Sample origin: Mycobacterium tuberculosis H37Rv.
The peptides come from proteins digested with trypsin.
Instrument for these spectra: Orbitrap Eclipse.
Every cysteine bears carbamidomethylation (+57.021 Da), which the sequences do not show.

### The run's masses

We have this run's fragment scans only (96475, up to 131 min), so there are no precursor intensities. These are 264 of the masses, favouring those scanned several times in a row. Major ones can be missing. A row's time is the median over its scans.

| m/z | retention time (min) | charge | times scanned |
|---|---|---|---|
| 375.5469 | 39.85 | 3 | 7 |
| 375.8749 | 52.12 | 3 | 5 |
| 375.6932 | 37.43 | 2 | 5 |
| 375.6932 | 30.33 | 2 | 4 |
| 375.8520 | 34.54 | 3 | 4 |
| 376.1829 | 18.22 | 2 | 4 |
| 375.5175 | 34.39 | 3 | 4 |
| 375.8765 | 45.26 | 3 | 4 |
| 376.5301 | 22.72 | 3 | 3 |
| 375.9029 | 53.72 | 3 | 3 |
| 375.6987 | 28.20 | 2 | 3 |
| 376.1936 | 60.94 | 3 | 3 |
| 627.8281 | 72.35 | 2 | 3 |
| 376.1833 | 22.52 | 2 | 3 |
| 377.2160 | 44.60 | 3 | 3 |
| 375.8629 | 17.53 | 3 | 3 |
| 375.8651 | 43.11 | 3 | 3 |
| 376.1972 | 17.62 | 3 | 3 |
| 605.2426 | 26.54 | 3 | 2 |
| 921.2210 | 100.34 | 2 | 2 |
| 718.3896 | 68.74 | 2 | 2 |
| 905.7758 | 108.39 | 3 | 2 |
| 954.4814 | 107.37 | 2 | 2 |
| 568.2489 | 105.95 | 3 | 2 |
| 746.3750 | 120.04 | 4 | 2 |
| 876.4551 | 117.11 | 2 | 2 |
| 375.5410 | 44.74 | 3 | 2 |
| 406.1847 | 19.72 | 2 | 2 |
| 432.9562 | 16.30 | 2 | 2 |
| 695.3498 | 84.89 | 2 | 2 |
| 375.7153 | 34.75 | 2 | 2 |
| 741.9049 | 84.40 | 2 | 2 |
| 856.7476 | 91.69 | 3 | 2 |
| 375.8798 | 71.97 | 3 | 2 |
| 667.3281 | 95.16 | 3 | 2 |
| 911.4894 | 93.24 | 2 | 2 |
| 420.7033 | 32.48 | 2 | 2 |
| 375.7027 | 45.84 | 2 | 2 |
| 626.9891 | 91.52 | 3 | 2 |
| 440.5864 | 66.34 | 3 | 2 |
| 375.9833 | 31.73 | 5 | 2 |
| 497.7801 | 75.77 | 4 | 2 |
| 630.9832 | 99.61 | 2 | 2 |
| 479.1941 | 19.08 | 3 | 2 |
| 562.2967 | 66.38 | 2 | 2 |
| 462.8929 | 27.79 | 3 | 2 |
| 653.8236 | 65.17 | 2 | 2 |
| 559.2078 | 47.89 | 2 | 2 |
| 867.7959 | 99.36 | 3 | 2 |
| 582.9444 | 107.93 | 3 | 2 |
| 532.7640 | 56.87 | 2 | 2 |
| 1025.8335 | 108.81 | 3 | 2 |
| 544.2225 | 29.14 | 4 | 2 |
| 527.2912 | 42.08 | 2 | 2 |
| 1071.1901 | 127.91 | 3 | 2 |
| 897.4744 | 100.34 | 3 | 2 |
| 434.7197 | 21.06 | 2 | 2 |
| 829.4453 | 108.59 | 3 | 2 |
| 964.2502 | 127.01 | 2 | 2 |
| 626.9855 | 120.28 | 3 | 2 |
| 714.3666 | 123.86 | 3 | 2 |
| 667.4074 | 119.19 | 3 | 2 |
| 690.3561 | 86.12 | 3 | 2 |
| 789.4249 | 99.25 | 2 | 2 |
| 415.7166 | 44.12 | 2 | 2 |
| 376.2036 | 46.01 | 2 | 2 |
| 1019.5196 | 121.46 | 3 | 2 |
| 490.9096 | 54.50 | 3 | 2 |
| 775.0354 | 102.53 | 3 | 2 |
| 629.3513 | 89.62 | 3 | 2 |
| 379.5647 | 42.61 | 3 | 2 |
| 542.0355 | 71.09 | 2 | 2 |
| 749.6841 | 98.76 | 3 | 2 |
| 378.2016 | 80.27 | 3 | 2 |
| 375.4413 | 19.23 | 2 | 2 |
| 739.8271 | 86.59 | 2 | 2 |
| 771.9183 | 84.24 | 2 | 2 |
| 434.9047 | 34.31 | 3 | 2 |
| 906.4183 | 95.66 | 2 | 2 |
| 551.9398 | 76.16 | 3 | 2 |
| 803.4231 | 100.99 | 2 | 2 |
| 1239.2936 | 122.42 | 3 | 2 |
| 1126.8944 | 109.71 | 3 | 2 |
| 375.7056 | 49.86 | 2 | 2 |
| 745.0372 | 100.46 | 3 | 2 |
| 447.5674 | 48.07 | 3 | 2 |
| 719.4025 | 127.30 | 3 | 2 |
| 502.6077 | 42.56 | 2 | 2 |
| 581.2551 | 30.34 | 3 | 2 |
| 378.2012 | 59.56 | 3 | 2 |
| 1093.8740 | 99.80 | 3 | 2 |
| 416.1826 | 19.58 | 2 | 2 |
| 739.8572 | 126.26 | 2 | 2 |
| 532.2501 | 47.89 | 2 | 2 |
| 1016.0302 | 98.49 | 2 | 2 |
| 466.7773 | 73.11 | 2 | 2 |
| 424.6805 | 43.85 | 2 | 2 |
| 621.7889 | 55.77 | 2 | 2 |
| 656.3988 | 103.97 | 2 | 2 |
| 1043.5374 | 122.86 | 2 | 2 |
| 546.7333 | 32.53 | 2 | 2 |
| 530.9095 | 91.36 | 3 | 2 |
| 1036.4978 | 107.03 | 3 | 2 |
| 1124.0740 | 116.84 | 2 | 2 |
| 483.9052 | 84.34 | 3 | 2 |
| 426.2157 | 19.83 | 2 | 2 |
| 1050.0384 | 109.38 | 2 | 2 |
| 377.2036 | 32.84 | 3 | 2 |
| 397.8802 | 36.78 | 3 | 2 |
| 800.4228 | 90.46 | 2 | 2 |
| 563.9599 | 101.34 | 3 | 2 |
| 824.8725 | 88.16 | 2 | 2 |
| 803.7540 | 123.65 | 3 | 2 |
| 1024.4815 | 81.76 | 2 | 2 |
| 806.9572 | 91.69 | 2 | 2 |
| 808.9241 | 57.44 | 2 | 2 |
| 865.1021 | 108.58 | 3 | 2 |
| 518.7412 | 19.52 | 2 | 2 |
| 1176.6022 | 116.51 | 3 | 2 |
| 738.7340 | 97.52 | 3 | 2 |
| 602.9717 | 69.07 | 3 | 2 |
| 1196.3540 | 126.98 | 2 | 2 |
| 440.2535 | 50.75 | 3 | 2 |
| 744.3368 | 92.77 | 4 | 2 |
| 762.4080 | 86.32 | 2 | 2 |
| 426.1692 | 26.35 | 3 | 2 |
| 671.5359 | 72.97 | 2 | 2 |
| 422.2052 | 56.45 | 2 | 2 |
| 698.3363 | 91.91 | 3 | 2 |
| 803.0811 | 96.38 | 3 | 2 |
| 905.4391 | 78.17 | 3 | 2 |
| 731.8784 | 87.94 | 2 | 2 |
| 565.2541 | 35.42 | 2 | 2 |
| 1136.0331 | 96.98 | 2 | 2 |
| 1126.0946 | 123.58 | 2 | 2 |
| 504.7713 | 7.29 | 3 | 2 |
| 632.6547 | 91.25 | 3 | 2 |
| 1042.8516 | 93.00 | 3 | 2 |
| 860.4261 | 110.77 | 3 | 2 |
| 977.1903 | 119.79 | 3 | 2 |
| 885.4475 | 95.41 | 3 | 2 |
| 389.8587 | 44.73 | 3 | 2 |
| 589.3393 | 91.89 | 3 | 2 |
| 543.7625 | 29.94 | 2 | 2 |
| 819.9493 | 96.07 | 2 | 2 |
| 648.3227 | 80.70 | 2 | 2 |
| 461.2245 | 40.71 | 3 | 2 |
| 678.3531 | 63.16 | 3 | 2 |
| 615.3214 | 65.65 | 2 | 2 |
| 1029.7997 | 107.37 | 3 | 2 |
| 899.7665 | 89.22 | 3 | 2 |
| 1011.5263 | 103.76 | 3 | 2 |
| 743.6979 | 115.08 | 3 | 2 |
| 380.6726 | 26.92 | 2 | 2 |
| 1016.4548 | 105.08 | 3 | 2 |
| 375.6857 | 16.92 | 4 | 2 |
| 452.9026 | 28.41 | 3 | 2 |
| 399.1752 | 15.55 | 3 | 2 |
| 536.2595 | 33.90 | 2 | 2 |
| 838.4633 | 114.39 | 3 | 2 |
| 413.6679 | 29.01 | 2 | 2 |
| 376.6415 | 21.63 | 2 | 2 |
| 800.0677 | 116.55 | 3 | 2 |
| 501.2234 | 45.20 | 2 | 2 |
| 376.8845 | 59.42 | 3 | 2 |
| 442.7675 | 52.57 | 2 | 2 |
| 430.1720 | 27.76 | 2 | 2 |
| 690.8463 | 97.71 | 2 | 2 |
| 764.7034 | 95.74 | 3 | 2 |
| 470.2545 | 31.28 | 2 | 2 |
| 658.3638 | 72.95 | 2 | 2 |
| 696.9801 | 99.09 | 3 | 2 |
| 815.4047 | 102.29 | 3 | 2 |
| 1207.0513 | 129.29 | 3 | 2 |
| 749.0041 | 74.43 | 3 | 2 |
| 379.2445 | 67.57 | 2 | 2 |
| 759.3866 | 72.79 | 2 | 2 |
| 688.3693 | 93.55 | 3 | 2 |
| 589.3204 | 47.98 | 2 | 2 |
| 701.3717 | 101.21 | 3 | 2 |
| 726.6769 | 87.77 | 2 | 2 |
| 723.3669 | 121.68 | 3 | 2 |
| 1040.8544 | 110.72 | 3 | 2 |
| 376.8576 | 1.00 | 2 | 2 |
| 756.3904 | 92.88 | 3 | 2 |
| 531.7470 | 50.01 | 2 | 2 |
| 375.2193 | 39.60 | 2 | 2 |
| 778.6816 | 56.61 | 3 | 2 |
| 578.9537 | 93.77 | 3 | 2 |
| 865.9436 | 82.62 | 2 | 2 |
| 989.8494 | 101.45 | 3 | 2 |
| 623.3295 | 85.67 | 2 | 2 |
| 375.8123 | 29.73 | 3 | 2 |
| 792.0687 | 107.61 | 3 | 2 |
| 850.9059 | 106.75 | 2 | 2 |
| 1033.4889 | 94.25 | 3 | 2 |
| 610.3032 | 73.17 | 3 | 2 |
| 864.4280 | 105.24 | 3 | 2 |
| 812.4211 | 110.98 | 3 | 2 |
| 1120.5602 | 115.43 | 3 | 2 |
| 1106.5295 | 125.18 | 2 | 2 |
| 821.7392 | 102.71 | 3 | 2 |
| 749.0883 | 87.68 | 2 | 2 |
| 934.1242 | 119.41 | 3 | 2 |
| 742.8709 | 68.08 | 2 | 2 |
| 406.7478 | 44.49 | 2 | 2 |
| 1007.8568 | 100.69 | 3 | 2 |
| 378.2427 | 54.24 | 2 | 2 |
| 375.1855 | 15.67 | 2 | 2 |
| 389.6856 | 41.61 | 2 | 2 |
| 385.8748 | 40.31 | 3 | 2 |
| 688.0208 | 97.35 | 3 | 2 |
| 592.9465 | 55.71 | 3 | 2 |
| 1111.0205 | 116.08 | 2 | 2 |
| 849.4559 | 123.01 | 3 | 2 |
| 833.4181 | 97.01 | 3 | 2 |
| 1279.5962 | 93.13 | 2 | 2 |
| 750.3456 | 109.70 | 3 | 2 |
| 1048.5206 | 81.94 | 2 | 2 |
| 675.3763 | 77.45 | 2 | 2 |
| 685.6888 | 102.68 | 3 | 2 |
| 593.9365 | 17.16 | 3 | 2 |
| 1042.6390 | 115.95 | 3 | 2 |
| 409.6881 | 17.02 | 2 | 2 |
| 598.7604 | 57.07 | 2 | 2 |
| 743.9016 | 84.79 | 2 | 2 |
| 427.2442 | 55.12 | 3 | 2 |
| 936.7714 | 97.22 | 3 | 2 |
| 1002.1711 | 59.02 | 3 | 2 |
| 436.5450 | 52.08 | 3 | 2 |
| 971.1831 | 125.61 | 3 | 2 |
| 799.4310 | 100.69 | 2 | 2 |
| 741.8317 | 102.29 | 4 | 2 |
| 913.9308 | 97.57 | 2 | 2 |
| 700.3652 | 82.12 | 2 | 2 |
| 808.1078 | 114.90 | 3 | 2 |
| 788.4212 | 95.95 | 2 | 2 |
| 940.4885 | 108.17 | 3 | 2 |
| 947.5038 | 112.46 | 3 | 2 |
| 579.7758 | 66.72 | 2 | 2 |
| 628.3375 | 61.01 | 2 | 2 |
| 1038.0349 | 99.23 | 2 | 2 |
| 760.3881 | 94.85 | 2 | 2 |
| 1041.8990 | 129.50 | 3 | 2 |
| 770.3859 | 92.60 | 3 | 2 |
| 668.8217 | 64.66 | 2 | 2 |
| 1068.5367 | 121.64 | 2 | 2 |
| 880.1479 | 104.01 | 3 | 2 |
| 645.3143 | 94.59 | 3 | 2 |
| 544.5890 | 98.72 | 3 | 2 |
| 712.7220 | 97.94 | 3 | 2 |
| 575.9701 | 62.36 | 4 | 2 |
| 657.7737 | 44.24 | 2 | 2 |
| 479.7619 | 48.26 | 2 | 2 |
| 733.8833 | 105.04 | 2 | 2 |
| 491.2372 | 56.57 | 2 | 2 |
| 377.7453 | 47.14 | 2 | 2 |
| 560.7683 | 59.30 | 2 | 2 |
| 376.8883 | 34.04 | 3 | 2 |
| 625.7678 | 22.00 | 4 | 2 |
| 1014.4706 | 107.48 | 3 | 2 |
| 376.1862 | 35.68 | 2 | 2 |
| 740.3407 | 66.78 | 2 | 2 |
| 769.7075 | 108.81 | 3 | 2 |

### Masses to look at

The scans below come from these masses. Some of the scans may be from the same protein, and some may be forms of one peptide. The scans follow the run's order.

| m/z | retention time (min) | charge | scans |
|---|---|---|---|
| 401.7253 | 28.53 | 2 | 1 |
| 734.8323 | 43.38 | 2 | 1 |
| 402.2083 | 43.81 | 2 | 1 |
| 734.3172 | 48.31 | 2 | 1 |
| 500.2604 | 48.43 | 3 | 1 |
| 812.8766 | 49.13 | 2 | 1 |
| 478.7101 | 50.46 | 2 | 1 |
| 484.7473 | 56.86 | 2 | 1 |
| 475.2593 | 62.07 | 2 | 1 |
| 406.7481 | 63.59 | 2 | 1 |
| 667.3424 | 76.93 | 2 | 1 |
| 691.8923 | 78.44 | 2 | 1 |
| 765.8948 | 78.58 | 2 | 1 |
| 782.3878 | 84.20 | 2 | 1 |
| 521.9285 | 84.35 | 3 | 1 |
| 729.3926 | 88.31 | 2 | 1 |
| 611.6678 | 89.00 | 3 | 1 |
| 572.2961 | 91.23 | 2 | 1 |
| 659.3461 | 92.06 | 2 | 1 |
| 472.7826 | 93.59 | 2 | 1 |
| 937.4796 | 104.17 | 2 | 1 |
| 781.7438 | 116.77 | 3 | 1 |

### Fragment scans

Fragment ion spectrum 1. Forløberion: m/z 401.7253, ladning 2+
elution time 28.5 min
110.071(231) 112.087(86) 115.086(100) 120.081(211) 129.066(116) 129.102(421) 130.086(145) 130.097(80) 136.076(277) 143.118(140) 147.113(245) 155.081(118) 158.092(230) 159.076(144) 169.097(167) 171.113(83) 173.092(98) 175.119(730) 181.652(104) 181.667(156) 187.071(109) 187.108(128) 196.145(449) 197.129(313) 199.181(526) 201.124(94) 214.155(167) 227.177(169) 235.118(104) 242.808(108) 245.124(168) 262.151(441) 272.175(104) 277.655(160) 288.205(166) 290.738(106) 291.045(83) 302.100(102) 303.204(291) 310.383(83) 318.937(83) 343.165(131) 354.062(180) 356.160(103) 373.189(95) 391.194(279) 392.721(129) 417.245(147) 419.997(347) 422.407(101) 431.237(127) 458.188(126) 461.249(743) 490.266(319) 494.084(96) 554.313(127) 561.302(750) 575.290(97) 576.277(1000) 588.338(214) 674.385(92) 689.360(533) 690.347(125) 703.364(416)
Fragment ions: immonium R-NH3 112.087, y1-NH3 158.092, y1 175.119, a2 214.155, y2-NH3 245.124, y2 262.151, y3 391.194, precursor-H2O²⁺ 392.721, y4 490.266, y5 561.302, y6 674.385
ID: QIAVESR
Confidence: very strong, 99%
Source protein: Multidomain regulatory protein Rv1364c (Rv1364c, P9WLZ7) (or a close relative)

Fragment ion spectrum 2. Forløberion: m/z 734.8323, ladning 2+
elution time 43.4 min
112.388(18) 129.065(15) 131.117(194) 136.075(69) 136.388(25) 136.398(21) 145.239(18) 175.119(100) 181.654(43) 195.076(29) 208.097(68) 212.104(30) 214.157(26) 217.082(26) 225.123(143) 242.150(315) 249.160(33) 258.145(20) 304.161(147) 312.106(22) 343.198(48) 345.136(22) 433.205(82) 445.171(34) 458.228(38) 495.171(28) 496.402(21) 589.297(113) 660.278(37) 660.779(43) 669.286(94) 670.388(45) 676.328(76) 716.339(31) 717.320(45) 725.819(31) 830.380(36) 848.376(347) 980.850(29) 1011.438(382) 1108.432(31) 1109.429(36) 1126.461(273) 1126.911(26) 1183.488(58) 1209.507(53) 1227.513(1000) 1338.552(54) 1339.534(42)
Fragment ions: immonium Y 136.075, y1 175.119, a2 214.157, internal TD 217.082, b2-NH3 225.123, b2 242.150, y2 304.161, b3 343.198, y3 433.205, b4 458.228, internal TDYD 495.171, y5 589.297, y12-H2O²⁺ 669.286, y6 676.328, precursor-H2O²⁺ 725.819, y8 848.376, y9 1011.438, y10-NH3 1109.429, y10 1126.461, y11-H2O 1209.507, y11 1227.513, y12-NH3 1338.552
ID: LQTDYDGSGVEER
Confidence: very strong, 99%
Source protein: Multidomain regulatory protein Rv1364c (Rv1364c, P9WLZ7) (or a close relative)

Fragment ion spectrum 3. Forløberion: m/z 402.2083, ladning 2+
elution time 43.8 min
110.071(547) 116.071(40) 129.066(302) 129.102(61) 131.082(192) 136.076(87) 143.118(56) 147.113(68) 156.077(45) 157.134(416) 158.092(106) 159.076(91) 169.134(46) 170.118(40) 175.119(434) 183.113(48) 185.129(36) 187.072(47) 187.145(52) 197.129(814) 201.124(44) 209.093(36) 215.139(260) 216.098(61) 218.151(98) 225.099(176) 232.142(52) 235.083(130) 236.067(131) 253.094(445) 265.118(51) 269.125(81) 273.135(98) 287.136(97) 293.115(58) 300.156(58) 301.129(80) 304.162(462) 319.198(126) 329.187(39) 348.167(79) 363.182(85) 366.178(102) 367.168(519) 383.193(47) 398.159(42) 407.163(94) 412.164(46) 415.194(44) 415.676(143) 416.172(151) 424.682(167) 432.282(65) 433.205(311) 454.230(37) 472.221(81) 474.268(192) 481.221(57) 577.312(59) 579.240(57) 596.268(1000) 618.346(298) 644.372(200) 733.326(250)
Fragment ions: no ion series assigned
ID: no reliable match

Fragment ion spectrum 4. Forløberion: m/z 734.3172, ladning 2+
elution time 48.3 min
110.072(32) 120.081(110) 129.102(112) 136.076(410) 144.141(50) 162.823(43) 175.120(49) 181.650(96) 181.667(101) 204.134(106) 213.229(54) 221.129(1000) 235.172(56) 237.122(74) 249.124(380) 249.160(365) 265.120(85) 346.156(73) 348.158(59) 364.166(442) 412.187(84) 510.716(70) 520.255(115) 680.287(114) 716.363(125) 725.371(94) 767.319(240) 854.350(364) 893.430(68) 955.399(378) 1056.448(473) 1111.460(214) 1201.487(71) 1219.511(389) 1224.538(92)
Fragment ions: immonium F 120.081, y1-H2O 129.102, immonium Y 136.076, y2 204.134, a2 221.129, internal YT-CO 237.122, b2 249.124, internal YT 265.120, y3-H2O 346.156, y3 364.166, b3 412.187, y5 520.255, y6 680.287, y7 767.319, y8 854.350, y9 955.399, y10 1056.448, y11 1219.511
ID: TFYTTSSCGVCGK
Confidence: very strong, 99%
Source protein: Sulfur carrier protein FdhD (fdhD, P9WNF1)

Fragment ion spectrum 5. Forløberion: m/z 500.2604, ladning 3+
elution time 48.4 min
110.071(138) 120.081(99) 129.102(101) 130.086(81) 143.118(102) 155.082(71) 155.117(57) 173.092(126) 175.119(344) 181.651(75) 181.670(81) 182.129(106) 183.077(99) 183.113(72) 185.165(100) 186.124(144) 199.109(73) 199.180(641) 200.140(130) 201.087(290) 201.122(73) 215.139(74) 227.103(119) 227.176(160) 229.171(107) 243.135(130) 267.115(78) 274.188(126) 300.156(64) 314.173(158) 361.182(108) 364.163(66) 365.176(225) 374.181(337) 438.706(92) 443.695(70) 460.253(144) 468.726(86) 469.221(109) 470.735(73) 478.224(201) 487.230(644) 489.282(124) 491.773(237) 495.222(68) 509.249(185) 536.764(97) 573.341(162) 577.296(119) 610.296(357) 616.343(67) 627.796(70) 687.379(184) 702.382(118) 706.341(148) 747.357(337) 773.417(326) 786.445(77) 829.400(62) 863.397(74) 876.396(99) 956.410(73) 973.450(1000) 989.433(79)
Fragment ions: immonium H 110.071, internal EA-CO 173.092, y1 175.119, internal EA-H2O 183.077, internal PE-CO 199.109, a2 199.180, internal EA 201.087, internal IE-CO 215.139, internal PE 227.103, b2 227.176, internal IE 243.135, internal EAV 300.156, internal IEA 314.173, internal PEH 364.163, y7-H2O²⁺ 365.176, y7²⁺ 374.181, y8²⁺ 438.706, y9-H2O²⁺ 478.224, y9²⁺ 487.230, y5 509.249, y10²⁺ 536.764, y6 610.296, y12-H2O²⁺ 627.796, y7 747.357, y8 876.396, y9 973.450
ID: IIEAVPEHTGGGYR
Confidence: very strong, 99%
Source protein: HTH hxlR-type domain-containing protein (Rv1725c, P71983)
Probable second peptide in the scan: QVAELVADR (2+), giving y3 361.182, y4 460.253, y5 573.341, y6 702.382, y7 773.417

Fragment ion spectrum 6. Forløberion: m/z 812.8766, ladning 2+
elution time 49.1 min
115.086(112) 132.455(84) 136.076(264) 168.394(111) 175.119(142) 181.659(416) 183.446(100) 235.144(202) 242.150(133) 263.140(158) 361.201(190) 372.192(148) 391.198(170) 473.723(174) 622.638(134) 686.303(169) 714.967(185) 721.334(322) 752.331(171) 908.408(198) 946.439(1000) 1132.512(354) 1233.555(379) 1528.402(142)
Fragment ions: immonium Y 136.076, y1 175.119, a2 235.144, b2 263.140, y2 361.201, b3 391.198, y8²⁺ 473.723, y6 721.334, y8 946.439, y10 1132.512, y11 1233.555
ID: VYQTGEPQSGSEWR picked at isotope +1
Confidence: very strong, 99%
Source protein: Multidomain regulatory protein Rv1364c (Rv1364c, P9WLZ7) (or a close relative)

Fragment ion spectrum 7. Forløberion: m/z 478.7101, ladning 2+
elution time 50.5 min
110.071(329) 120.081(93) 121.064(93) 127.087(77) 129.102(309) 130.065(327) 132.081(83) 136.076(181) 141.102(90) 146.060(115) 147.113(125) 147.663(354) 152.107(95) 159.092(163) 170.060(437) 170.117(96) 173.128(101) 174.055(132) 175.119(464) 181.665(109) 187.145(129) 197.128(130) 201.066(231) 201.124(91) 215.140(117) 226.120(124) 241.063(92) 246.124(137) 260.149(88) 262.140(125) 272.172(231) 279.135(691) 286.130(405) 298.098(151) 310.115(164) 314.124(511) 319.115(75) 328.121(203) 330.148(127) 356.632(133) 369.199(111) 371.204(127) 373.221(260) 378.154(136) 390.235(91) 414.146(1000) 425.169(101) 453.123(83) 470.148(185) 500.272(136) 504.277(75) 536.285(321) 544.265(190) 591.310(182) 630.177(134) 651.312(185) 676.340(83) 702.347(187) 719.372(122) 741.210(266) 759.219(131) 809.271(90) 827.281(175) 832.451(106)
Fragment ions: no ion series assigned
ID: unknown

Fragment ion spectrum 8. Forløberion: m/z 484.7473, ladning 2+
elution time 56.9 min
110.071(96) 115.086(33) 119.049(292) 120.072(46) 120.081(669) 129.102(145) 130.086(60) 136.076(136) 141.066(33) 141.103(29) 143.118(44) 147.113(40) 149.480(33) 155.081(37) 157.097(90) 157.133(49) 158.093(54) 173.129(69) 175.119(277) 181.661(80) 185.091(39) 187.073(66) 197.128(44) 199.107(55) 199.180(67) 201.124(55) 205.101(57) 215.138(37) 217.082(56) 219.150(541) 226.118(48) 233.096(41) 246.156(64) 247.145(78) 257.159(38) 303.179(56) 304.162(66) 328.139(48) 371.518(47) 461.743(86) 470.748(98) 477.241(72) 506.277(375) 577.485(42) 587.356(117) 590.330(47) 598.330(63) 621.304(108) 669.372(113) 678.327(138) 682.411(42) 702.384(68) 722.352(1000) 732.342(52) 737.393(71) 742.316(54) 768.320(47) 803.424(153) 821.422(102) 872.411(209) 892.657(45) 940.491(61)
Fragment ions: immonium F 120.081, y1-NH3 158.093, internal VT-CO 173.129, y1 175.119, internal VT 201.124, internal TM-CO 205.101, internal TD 217.082, a2 219.150, internal TM 233.096, b2 247.145, y2-NH3 257.159, y4 506.277, y5 621.304, y6 722.352, y7 821.422
ID: FVTDTMVR
Confidence: very strong, 99%
Source protein: Multidomain regulatory protein Rv1364c (Rv1364c, P9WLZ7) (or a close relative)
Probable second peptide in the scan: SPELSHTDGLIER (3+), giving b2 185.091, y2 304.162, y5 587.356, y6 702.384, y7 803.424, y8 940.491

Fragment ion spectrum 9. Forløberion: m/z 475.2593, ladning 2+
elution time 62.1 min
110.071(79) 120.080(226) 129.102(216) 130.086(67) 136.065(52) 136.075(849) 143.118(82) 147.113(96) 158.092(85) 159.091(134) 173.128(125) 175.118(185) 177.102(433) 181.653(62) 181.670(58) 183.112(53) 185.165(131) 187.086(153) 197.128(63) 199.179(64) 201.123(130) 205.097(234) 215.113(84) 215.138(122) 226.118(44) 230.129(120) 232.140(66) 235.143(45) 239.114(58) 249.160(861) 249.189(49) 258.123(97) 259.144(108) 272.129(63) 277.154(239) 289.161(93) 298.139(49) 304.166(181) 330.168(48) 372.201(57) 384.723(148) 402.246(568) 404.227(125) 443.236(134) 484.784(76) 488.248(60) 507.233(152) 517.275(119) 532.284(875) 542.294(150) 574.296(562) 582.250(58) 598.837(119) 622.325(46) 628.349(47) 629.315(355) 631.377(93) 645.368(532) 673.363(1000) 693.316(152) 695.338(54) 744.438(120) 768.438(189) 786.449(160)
Fragment ions: immonium Y 136.075, y2-NH3 215.113, y2 232.140, a2 249.160, y5²⁺ 259.144, b2 277.154, y3 289.161, y8-H2O²⁺ 384.723, y4 402.246, y5 517.275, y6 574.296, y7 673.363, y8-H2O 768.438, y8 786.449
ID: YLVGDIGRG
Confidence: very strong, 99%
Source protein: Tetracyclin repressor-like C-terminal domain-containing protein (Rv0258c, P95215)
Probable second peptide in the scan: GFVLGATAGR (2+), giving y1 175.118, b2 205.097, b3 304.166, y4 404.227, y6 532.284, y7 645.368, y8 744.438

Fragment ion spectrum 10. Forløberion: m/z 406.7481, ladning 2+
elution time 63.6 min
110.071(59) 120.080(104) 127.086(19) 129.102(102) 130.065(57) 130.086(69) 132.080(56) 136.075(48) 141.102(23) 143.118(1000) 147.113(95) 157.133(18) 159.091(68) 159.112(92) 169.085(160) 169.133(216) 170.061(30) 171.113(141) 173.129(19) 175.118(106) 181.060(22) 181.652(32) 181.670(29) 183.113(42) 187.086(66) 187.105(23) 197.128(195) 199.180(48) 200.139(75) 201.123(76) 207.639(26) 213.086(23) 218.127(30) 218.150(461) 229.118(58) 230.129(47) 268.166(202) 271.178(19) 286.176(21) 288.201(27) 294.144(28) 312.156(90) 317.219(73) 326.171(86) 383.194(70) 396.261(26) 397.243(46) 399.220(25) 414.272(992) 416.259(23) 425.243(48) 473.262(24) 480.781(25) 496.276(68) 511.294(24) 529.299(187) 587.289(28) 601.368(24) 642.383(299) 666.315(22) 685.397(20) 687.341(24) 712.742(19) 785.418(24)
Fragment ions: y1-H2O 129.102, y1-NH3 130.086, a2 143.118, y1 147.113, internal PV-CO 169.133, b2 171.113, internal PV 197.128, y2-H2O 200.139, y2-NH3 201.123, y4²⁺ 207.639, internal DP 213.086, y2 218.150, internal LD 229.118, internal PVA 268.166, internal DPV 312.156, y3 317.219, internal LDP 326.171, internal DPVA 383.194, y4-H2O 396.261, y4-NH3 397.243, b4 399.220, y4 414.272, b5 496.276, y5 529.299, y6 642.383
ID: GLLDPVAK
Confidence: very strong, 99%
Source protein: Tetracyclin repressor-like C-terminal domain-containing protein (Rv0258c, P95215)

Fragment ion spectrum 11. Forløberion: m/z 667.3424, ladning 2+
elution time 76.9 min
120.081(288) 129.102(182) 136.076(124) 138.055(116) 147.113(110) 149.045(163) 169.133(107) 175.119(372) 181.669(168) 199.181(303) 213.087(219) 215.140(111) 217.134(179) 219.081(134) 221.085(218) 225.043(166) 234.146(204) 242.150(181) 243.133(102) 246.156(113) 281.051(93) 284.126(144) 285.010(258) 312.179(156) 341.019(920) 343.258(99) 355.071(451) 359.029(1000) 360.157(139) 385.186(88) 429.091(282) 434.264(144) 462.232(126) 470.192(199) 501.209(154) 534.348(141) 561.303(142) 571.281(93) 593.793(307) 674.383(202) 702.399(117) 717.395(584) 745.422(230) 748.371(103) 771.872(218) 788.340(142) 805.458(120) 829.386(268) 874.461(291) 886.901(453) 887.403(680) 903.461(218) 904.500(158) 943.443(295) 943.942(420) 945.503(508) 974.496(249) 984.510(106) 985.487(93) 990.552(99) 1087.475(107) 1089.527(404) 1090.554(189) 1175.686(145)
Fragment ions: y1 175.119, b3 242.150, y2 246.156, y4 462.232, y5 561.303, y6 674.383, y7 745.422, y8 874.461, y9 945.503
ID: GLAM(ox)AEALVSEAR
Confidence: strong, 90%
Source protein: Multidomain regulatory protein Rv1364c (Rv1364c, P9WLZ7) (or a close relative)
Probable second peptide in the scan: FPDAGEPWTVSK (2+), giving y1 147.113, y2 234.146, b3 360.157, y4 434.264, y6 717.395, y8 903.461, y9 974.496, y10 1089.527

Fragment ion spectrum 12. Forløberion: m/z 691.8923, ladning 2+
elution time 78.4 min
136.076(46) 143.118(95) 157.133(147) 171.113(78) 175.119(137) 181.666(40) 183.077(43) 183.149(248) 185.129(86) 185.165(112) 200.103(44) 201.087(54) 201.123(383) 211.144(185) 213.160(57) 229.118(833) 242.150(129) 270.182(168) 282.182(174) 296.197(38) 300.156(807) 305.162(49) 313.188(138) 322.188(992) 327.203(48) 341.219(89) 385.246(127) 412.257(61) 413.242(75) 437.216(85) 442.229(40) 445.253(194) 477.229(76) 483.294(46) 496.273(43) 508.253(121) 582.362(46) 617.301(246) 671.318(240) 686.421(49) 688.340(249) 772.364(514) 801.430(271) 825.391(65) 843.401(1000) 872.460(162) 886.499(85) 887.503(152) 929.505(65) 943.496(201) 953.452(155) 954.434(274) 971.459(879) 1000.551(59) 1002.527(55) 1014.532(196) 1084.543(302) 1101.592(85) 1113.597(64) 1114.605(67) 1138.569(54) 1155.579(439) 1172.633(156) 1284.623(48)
Fragment ions: a2 143.118, b2 171.113, y1 175.119, b3 270.182, y4 445.253, b7 582.362, y6 617.301, y7-NH3 671.318, y7 688.340, y8 801.430, y9 872.460, y10 943.496, y11 1014.532, y12 1113.597, y12 13C 1114.605
ID: GIVVAAALAGDGNVR
Confidence: very strong, 99%
Source protein: Multidomain regulatory protein Rv1364c (Rv1364c, P9WLZ7)
Probable second peptide in the scan: VEALQATYADFR (2+), giving b2 229.118, b3 300.156, y2 322.188, b4 413.242, y3 437.216, y4 508.253, y6 772.364, y7 843.401, y8 971.459, y9 1084.543, y10 1155.579, y11 1284.623

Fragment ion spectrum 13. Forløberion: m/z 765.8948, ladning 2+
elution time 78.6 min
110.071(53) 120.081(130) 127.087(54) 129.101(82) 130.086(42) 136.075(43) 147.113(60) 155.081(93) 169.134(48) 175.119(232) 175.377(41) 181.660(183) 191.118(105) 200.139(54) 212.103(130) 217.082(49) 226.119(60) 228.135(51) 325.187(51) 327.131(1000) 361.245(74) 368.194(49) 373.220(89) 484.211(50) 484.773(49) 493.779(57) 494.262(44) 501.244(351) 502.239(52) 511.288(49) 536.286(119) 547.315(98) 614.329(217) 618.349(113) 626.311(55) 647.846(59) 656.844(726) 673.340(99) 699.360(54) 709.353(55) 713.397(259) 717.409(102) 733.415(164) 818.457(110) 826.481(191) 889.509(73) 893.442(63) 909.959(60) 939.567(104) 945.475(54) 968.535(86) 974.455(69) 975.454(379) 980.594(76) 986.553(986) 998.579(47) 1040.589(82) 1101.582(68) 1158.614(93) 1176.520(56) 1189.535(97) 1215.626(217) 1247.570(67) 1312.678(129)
Fragment ions: immonium F 120.081, y1-H2O 129.101, y1-NH3 130.086, y1 147.113, a2 191.118, internal PGG 212.103, internal APG 226.119, internal PGGD 327.131, y3 361.245, y10-H2O²⁺ 484.773, y10²⁺ 493.779, internal PATVAA 511.288, y5 547.315, y6 618.349, y14-H2O²⁺ 647.846, y14²⁺ 656.844, y7 717.409, y8 818.457, y9 889.509, y10-H2O 968.535, y10 986.553, y11 1101.582, y12 1158.614, y13 1215.626, y14 1312.678
ID: FAPGGDPATVAADTLK
Confidence: very strong, 99%
Source protein: Sulfur carrier protein FdhD (fdhD, P9WNF1)
Probable second peptide in the scan: ESCDTLIVIPNDR (2+), giving y1 175.119, b2 217.082, y4 501.244, y5 614.329, y6 713.397, y7 826.481, y8 939.567

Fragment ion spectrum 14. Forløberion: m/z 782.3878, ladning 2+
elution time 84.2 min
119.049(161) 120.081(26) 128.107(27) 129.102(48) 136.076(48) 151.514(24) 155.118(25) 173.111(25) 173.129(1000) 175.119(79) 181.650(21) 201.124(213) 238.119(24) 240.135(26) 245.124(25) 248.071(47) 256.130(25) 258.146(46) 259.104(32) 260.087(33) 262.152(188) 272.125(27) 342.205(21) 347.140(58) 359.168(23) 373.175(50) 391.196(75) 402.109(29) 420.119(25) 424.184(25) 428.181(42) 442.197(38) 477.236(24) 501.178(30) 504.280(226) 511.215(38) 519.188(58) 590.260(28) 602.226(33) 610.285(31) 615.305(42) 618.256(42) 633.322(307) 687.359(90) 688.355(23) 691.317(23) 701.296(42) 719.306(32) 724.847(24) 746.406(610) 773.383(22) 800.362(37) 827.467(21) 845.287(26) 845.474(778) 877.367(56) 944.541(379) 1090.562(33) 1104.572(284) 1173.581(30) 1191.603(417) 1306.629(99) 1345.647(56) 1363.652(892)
Fragment ions: a2 173.129, y1 175.119, b2 201.124, b3-H2O 240.135, y2-NH3 245.124, internal SC 248.071, b3 258.146, internal GDS 260.087, y2 262.152, internal VGD 272.125, internal VLE 342.205, internal SCV 347.140, b4 373.175, y3 391.196, internal GDSC 420.119, b5-H2O 442.197, y4 504.280, b6-H2O 602.226, y5-H2O 615.305, y5 633.322, b7-H2O 701.296, b7 719.306, y6 746.406, precursor-H2O²⁺ 773.383, b8-H2O 800.362, y7-H2O 827.467, y7 845.474, y8 944.541, y9 1104.572, b11 1173.581, y10 1191.603, y11 1306.629, y12-H2O 1345.647, y12 1363.652
ID: TVGDSCVVLELESR
Confidence: very strong, 99%
Source protein: Uncharacterized protein (Rv0108c, O53630)

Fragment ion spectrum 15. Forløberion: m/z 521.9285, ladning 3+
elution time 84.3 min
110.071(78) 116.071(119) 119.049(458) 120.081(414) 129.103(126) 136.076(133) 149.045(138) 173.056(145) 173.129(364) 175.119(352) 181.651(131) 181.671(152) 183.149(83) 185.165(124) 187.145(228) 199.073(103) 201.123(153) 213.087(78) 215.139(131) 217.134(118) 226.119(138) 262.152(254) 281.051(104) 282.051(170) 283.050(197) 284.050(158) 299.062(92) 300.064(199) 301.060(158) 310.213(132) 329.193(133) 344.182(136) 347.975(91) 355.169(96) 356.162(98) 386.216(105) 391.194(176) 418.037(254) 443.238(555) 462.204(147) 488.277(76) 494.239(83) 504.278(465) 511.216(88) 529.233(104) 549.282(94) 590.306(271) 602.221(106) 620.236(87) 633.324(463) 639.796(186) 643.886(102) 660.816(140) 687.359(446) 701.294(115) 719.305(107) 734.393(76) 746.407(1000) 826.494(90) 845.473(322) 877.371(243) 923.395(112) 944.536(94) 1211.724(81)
The same neutral mass as scan 14, at another charge and at about the same time. Shared peaks include scan 14's y1, y2, y3, y4, y5, y6, y7 and y8.
Fragment ions: a2 173.129, y1 175.119, b2 201.123, y2 262.152, y3 391.194, y4 504.278, b6-H2O 602.221, b6 620.236, y5 633.324, b7-H2O 701.294, b7 719.305, y6 746.407, y7 845.473, y8 944.536
ID: TVGDSCVVLELESR
Confidence: very strong, 99%
Source protein: Uncharacterized protein (Rv0108c, O53630)

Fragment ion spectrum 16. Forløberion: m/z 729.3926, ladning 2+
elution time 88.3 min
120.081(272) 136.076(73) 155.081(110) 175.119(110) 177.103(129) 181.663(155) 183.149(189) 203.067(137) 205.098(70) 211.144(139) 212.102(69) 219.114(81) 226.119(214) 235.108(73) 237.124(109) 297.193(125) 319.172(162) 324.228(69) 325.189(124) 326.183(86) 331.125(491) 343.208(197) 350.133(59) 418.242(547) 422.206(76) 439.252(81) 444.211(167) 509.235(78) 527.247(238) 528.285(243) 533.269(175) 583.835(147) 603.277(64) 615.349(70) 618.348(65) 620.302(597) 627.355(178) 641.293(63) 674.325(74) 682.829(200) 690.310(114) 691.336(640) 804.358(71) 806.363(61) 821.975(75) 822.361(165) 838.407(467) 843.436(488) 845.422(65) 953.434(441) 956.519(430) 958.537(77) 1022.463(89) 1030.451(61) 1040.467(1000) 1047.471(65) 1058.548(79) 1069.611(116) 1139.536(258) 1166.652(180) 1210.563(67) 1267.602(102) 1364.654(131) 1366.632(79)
Fragment ions: immonium F 120.081, y1 175.119, a2 177.103, b2 205.098, internal PLL 324.228, y3-NH3 326.183, y3 343.208, internal PLLD 439.252, y5 528.285, y11²⁺ 583.835, b6 615.349, y12-H2O²⁺ 618.348, y6 627.355, y8 843.436, y9 956.519, y10 1069.611, y11 1166.652
ID: GFSPLLDTVGQPAR
Confidence: very strong, 99%
Source protein: Multidomain regulatory protein Rv1364c (Rv1364c, P9WLZ7) (or a close relative)

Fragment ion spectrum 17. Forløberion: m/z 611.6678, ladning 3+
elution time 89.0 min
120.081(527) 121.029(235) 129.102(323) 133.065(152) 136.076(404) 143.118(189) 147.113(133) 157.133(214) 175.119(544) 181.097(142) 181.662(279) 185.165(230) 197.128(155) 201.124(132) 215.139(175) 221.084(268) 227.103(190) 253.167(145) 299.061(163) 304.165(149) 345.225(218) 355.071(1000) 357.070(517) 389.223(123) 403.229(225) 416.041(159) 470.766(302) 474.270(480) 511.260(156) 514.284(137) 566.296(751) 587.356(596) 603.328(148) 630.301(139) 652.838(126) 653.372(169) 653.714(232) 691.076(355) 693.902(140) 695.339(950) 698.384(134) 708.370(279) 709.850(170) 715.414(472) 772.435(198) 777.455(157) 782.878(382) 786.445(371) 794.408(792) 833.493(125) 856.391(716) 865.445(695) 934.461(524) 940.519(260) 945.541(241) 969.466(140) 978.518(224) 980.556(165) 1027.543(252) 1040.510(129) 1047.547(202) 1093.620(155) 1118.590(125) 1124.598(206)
Fragment ions: a2 129.102, y1 175.119, b6²⁺ 304.165, y3 345.225, y4 474.270, y5 587.356, y6-NH3 698.384, b7 708.370, y6 715.414, y7 786.445, b9 934.461, b10 1047.547, b11 1118.590
ID: GVEIHATPELAQLEIGR
Confidence: very strong, 99%
Source protein: Probable acetyltransferase Rv3034c (Rv3034c, O53281)

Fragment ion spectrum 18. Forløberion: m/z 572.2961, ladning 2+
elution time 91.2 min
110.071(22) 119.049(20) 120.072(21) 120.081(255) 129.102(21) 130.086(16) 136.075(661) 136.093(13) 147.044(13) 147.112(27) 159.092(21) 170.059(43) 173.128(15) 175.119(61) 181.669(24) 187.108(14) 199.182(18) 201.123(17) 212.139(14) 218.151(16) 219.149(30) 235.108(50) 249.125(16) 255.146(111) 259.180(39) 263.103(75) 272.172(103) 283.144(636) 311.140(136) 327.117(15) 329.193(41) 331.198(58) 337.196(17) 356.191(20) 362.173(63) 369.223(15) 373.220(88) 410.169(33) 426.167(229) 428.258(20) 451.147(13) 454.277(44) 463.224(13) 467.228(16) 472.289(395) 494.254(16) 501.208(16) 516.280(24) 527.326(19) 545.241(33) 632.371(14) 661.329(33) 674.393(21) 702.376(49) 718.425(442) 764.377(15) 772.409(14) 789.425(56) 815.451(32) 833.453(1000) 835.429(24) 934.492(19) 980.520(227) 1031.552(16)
Fragment ions: immonium F 120.081, immonium Y 136.075, internal VT-CO 173.128, y1 175.119, internal VT 201.123, internal FD-CO 235.108, y2-NH3 255.146, internal FD 263.103, y2 272.172, a2 283.144, b2 311.140, y3-NH3 356.191, internal DFV 362.173, y3 373.220, internal FDF 410.169, b3 426.167, y4-H2O 454.277, y4 472.289, y6 718.425, y7 833.453, y8 980.520
ID: YFDFVVTPR
Confidence: very strong, 99%
Source protein: Multidomain regulatory protein Rv1364c (Rv1364c, P9WLZ7) (or a close relative)

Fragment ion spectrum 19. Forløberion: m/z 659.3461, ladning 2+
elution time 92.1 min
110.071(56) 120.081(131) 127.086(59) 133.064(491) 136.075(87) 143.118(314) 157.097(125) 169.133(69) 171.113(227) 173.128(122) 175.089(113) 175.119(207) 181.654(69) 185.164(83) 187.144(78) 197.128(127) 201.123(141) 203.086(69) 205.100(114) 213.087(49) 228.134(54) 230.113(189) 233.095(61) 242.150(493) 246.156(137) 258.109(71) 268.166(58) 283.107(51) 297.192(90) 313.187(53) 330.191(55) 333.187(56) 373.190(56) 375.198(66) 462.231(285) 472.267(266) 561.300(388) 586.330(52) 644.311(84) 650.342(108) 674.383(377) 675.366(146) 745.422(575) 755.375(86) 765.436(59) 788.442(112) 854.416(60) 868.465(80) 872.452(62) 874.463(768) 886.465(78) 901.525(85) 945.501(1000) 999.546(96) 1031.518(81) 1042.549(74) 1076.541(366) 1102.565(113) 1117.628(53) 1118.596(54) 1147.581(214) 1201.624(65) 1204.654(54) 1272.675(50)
Against scan 11, this peptide measures about 15.99 Da lighter. Recurring here: that scan's y1, y2, y4, y5, y6, y7, y8 and y9.
Fragment ions: a2 143.118, b2 171.113, internal AM-CO 175.089, y1 175.119, internal AM 203.086, b3 242.150, y2 246.156, b4 373.190, y3 375.198, y4 462.231, y5 561.300, b7 644.311, precursor-H2O²⁺ 650.342, y6 674.383, y7 745.422, y8 874.463, y9 945.501, y10 1076.541, y11 1147.581
ID: GLAMAEALVSEAR
Confidence: very strong, 99%
Source protein: Multidomain regulatory protein Rv1364c (Rv1364c, P9WLZ7) (or a close relative)

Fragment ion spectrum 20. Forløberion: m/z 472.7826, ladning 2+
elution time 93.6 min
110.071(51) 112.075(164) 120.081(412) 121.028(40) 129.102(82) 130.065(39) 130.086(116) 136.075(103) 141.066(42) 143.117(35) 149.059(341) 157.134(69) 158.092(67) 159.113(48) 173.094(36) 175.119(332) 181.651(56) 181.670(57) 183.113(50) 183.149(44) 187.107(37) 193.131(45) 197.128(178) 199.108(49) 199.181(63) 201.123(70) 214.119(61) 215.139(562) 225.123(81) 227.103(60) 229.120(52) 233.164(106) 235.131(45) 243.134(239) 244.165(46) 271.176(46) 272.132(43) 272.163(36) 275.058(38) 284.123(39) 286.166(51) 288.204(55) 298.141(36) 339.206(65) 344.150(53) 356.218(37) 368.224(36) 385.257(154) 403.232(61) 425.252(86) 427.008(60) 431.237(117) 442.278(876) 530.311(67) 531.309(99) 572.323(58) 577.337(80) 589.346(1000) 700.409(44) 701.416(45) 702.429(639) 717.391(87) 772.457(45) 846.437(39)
Fragment ions: immonium F 120.081, y1-NH3 158.092, y1 175.119, a2 215.139, b2-H2O 225.123, b2 243.134, y2-NH3 271.176, y2 288.204, b3 356.218, y3 385.257, y4-NH3 425.252, y4 442.278, y5-NH3 572.323, y5 589.346, y6 702.429
ID: ELLFGPLR
Confidence: very strong, 99%
Source protein: HTH hxlR-type domain-containing protein (Rv1725c, P71983)

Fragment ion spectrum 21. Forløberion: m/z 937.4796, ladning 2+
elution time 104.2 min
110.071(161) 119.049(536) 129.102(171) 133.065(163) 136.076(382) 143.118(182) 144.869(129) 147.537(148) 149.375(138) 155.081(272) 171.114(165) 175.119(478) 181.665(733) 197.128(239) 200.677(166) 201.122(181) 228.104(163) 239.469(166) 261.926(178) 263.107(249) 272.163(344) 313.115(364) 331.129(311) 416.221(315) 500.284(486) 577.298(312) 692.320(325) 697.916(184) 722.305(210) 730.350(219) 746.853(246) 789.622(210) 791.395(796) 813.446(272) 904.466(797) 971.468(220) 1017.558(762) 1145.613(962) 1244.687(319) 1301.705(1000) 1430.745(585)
Fragment ions: y1 175.119, internal SI 201.122, b4-H2O 313.115, b4 331.129, y9-H2O²⁺ 500.284, y5 577.298, y6 692.320, y7 791.395, y8 904.466, y9 1017.558, y10 1145.613, y11 1244.687, y12 1301.705, y13 1430.745
ID: ADGSIEGVQLIVDDVTSR
Confidence: very strong, 99%
Source protein: Multidomain regulatory protein Rv1364c (Rv1364c, P9WLZ7) (or a close relative)

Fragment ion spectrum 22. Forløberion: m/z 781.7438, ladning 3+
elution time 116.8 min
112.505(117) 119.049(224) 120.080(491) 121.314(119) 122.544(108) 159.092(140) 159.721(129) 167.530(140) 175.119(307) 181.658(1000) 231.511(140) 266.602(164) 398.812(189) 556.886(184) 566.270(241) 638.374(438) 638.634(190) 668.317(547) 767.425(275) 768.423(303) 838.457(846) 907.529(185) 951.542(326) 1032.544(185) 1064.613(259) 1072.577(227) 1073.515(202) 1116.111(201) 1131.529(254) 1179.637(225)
Fragment ions: immonium F 120.080, y1 175.119, y6 638.374, y7 767.425, y7 13C 768.423, y8 838.457, y9 951.542, y10 1064.613, y20²⁺ 1072.577, b11 1131.529
ID: TPGSDFELVQGFLLAEGVVAHR picked at isotope +1
Confidence: strong, 90%
Source protein: Sulfur carrier protein FdhD (fdhD, P9WNF1)

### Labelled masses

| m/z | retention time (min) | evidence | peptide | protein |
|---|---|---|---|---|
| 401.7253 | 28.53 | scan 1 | QIAVESR | Rv1364c (or a close relative) |
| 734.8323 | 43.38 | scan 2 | LQTDYDGSGVEER | Rv1364c (or a close relative) |
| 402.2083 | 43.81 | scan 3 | no label | - |
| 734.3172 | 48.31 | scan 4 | TFYTTSSCGVCGK | fdhD |
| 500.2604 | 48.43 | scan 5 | IIEAVPEHTGGGYR | HTH hxlR-type domain-containing protein (P71983) |
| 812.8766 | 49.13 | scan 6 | VYQTGEPQSGSEWR picked at isotope +1 | Rv1364c (or a close relative) |
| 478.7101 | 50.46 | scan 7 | no label | - |
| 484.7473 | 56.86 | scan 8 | FVTDTMVR | Rv1364c (or a close relative) |
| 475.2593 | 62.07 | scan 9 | YLVGDIGRG | Tetracyclin repressor-like C-terminal domain-containing protein (P95215) |
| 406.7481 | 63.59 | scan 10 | GLLDPVAK | Tetracyclin repressor-like C-terminal domain-containing protein (P95215) |
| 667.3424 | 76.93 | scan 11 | GLAM(ox)AEALVSEAR | Rv1364c (or a close relative) |
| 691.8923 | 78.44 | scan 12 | GIVVAAALAGDGNVR | Rv1364c |
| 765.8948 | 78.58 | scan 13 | FAPGGDPATVAADTLK | fdhD |
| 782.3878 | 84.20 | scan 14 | TVGDSCVVLELESR | Uncharacterized protein (O53630) |
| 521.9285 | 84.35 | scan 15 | TVGDSCVVLELESR | Uncharacterized protein (O53630) |
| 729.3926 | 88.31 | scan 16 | GFSPLLDTVGQPAR | Rv1364c (or a close relative) |
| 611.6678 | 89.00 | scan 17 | GVEIHATPELAQLEIGR | Rv3034c |
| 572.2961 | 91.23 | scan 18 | YFDFVVTPR | Rv1364c (or a close relative) |
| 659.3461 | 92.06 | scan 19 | GLAMAEALVSEAR | Rv1364c (or a close relative) |
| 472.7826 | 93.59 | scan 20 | ELLFGPLR | HTH hxlR-type domain-containing protein (P71983) |
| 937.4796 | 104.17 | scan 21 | ADGSIEGVQLIVDDVTSR | Rv1364c (or a close relative) |
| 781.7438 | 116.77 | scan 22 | TPGSDFELVQGFLLAEGVVAHR picked at isotope +1 | fdhD |

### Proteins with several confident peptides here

- Scans 1, 2, 6, 8, 11, 12, 16, 18, 19 and 21: 9 peptides of Multidomain regulatory protein Rv1364c (Rv1364c, P9WLZ7). These scans cover residues 47-60, 78-113, 116-133, 461-475, 497-509, 531-538 and 576-582 of its 653 residues. 8 of the peptides could also come from a close relative.
- Scans 4, 13 and 22: 3 peptides of Sulfur carrier protein FdhD (fdhD, P9WNF1). These scans cover residues 46-67, 111-123 and 135-150 of its 276 residues.
- Scans 5 and 20: 2 peptides of HTH hxlR-type domain-containing protein (Rv1725c, P71983). These scans cover residues 28-35 and 63-76 of its 236 residues.
- Scans 9 and 10: 2 peptides of Tetracyclin repressor-like C-terminal domain-containing protein (Rv0258c, P95215). These scans cover residues 10-17 and 143-151 of its 151 residues.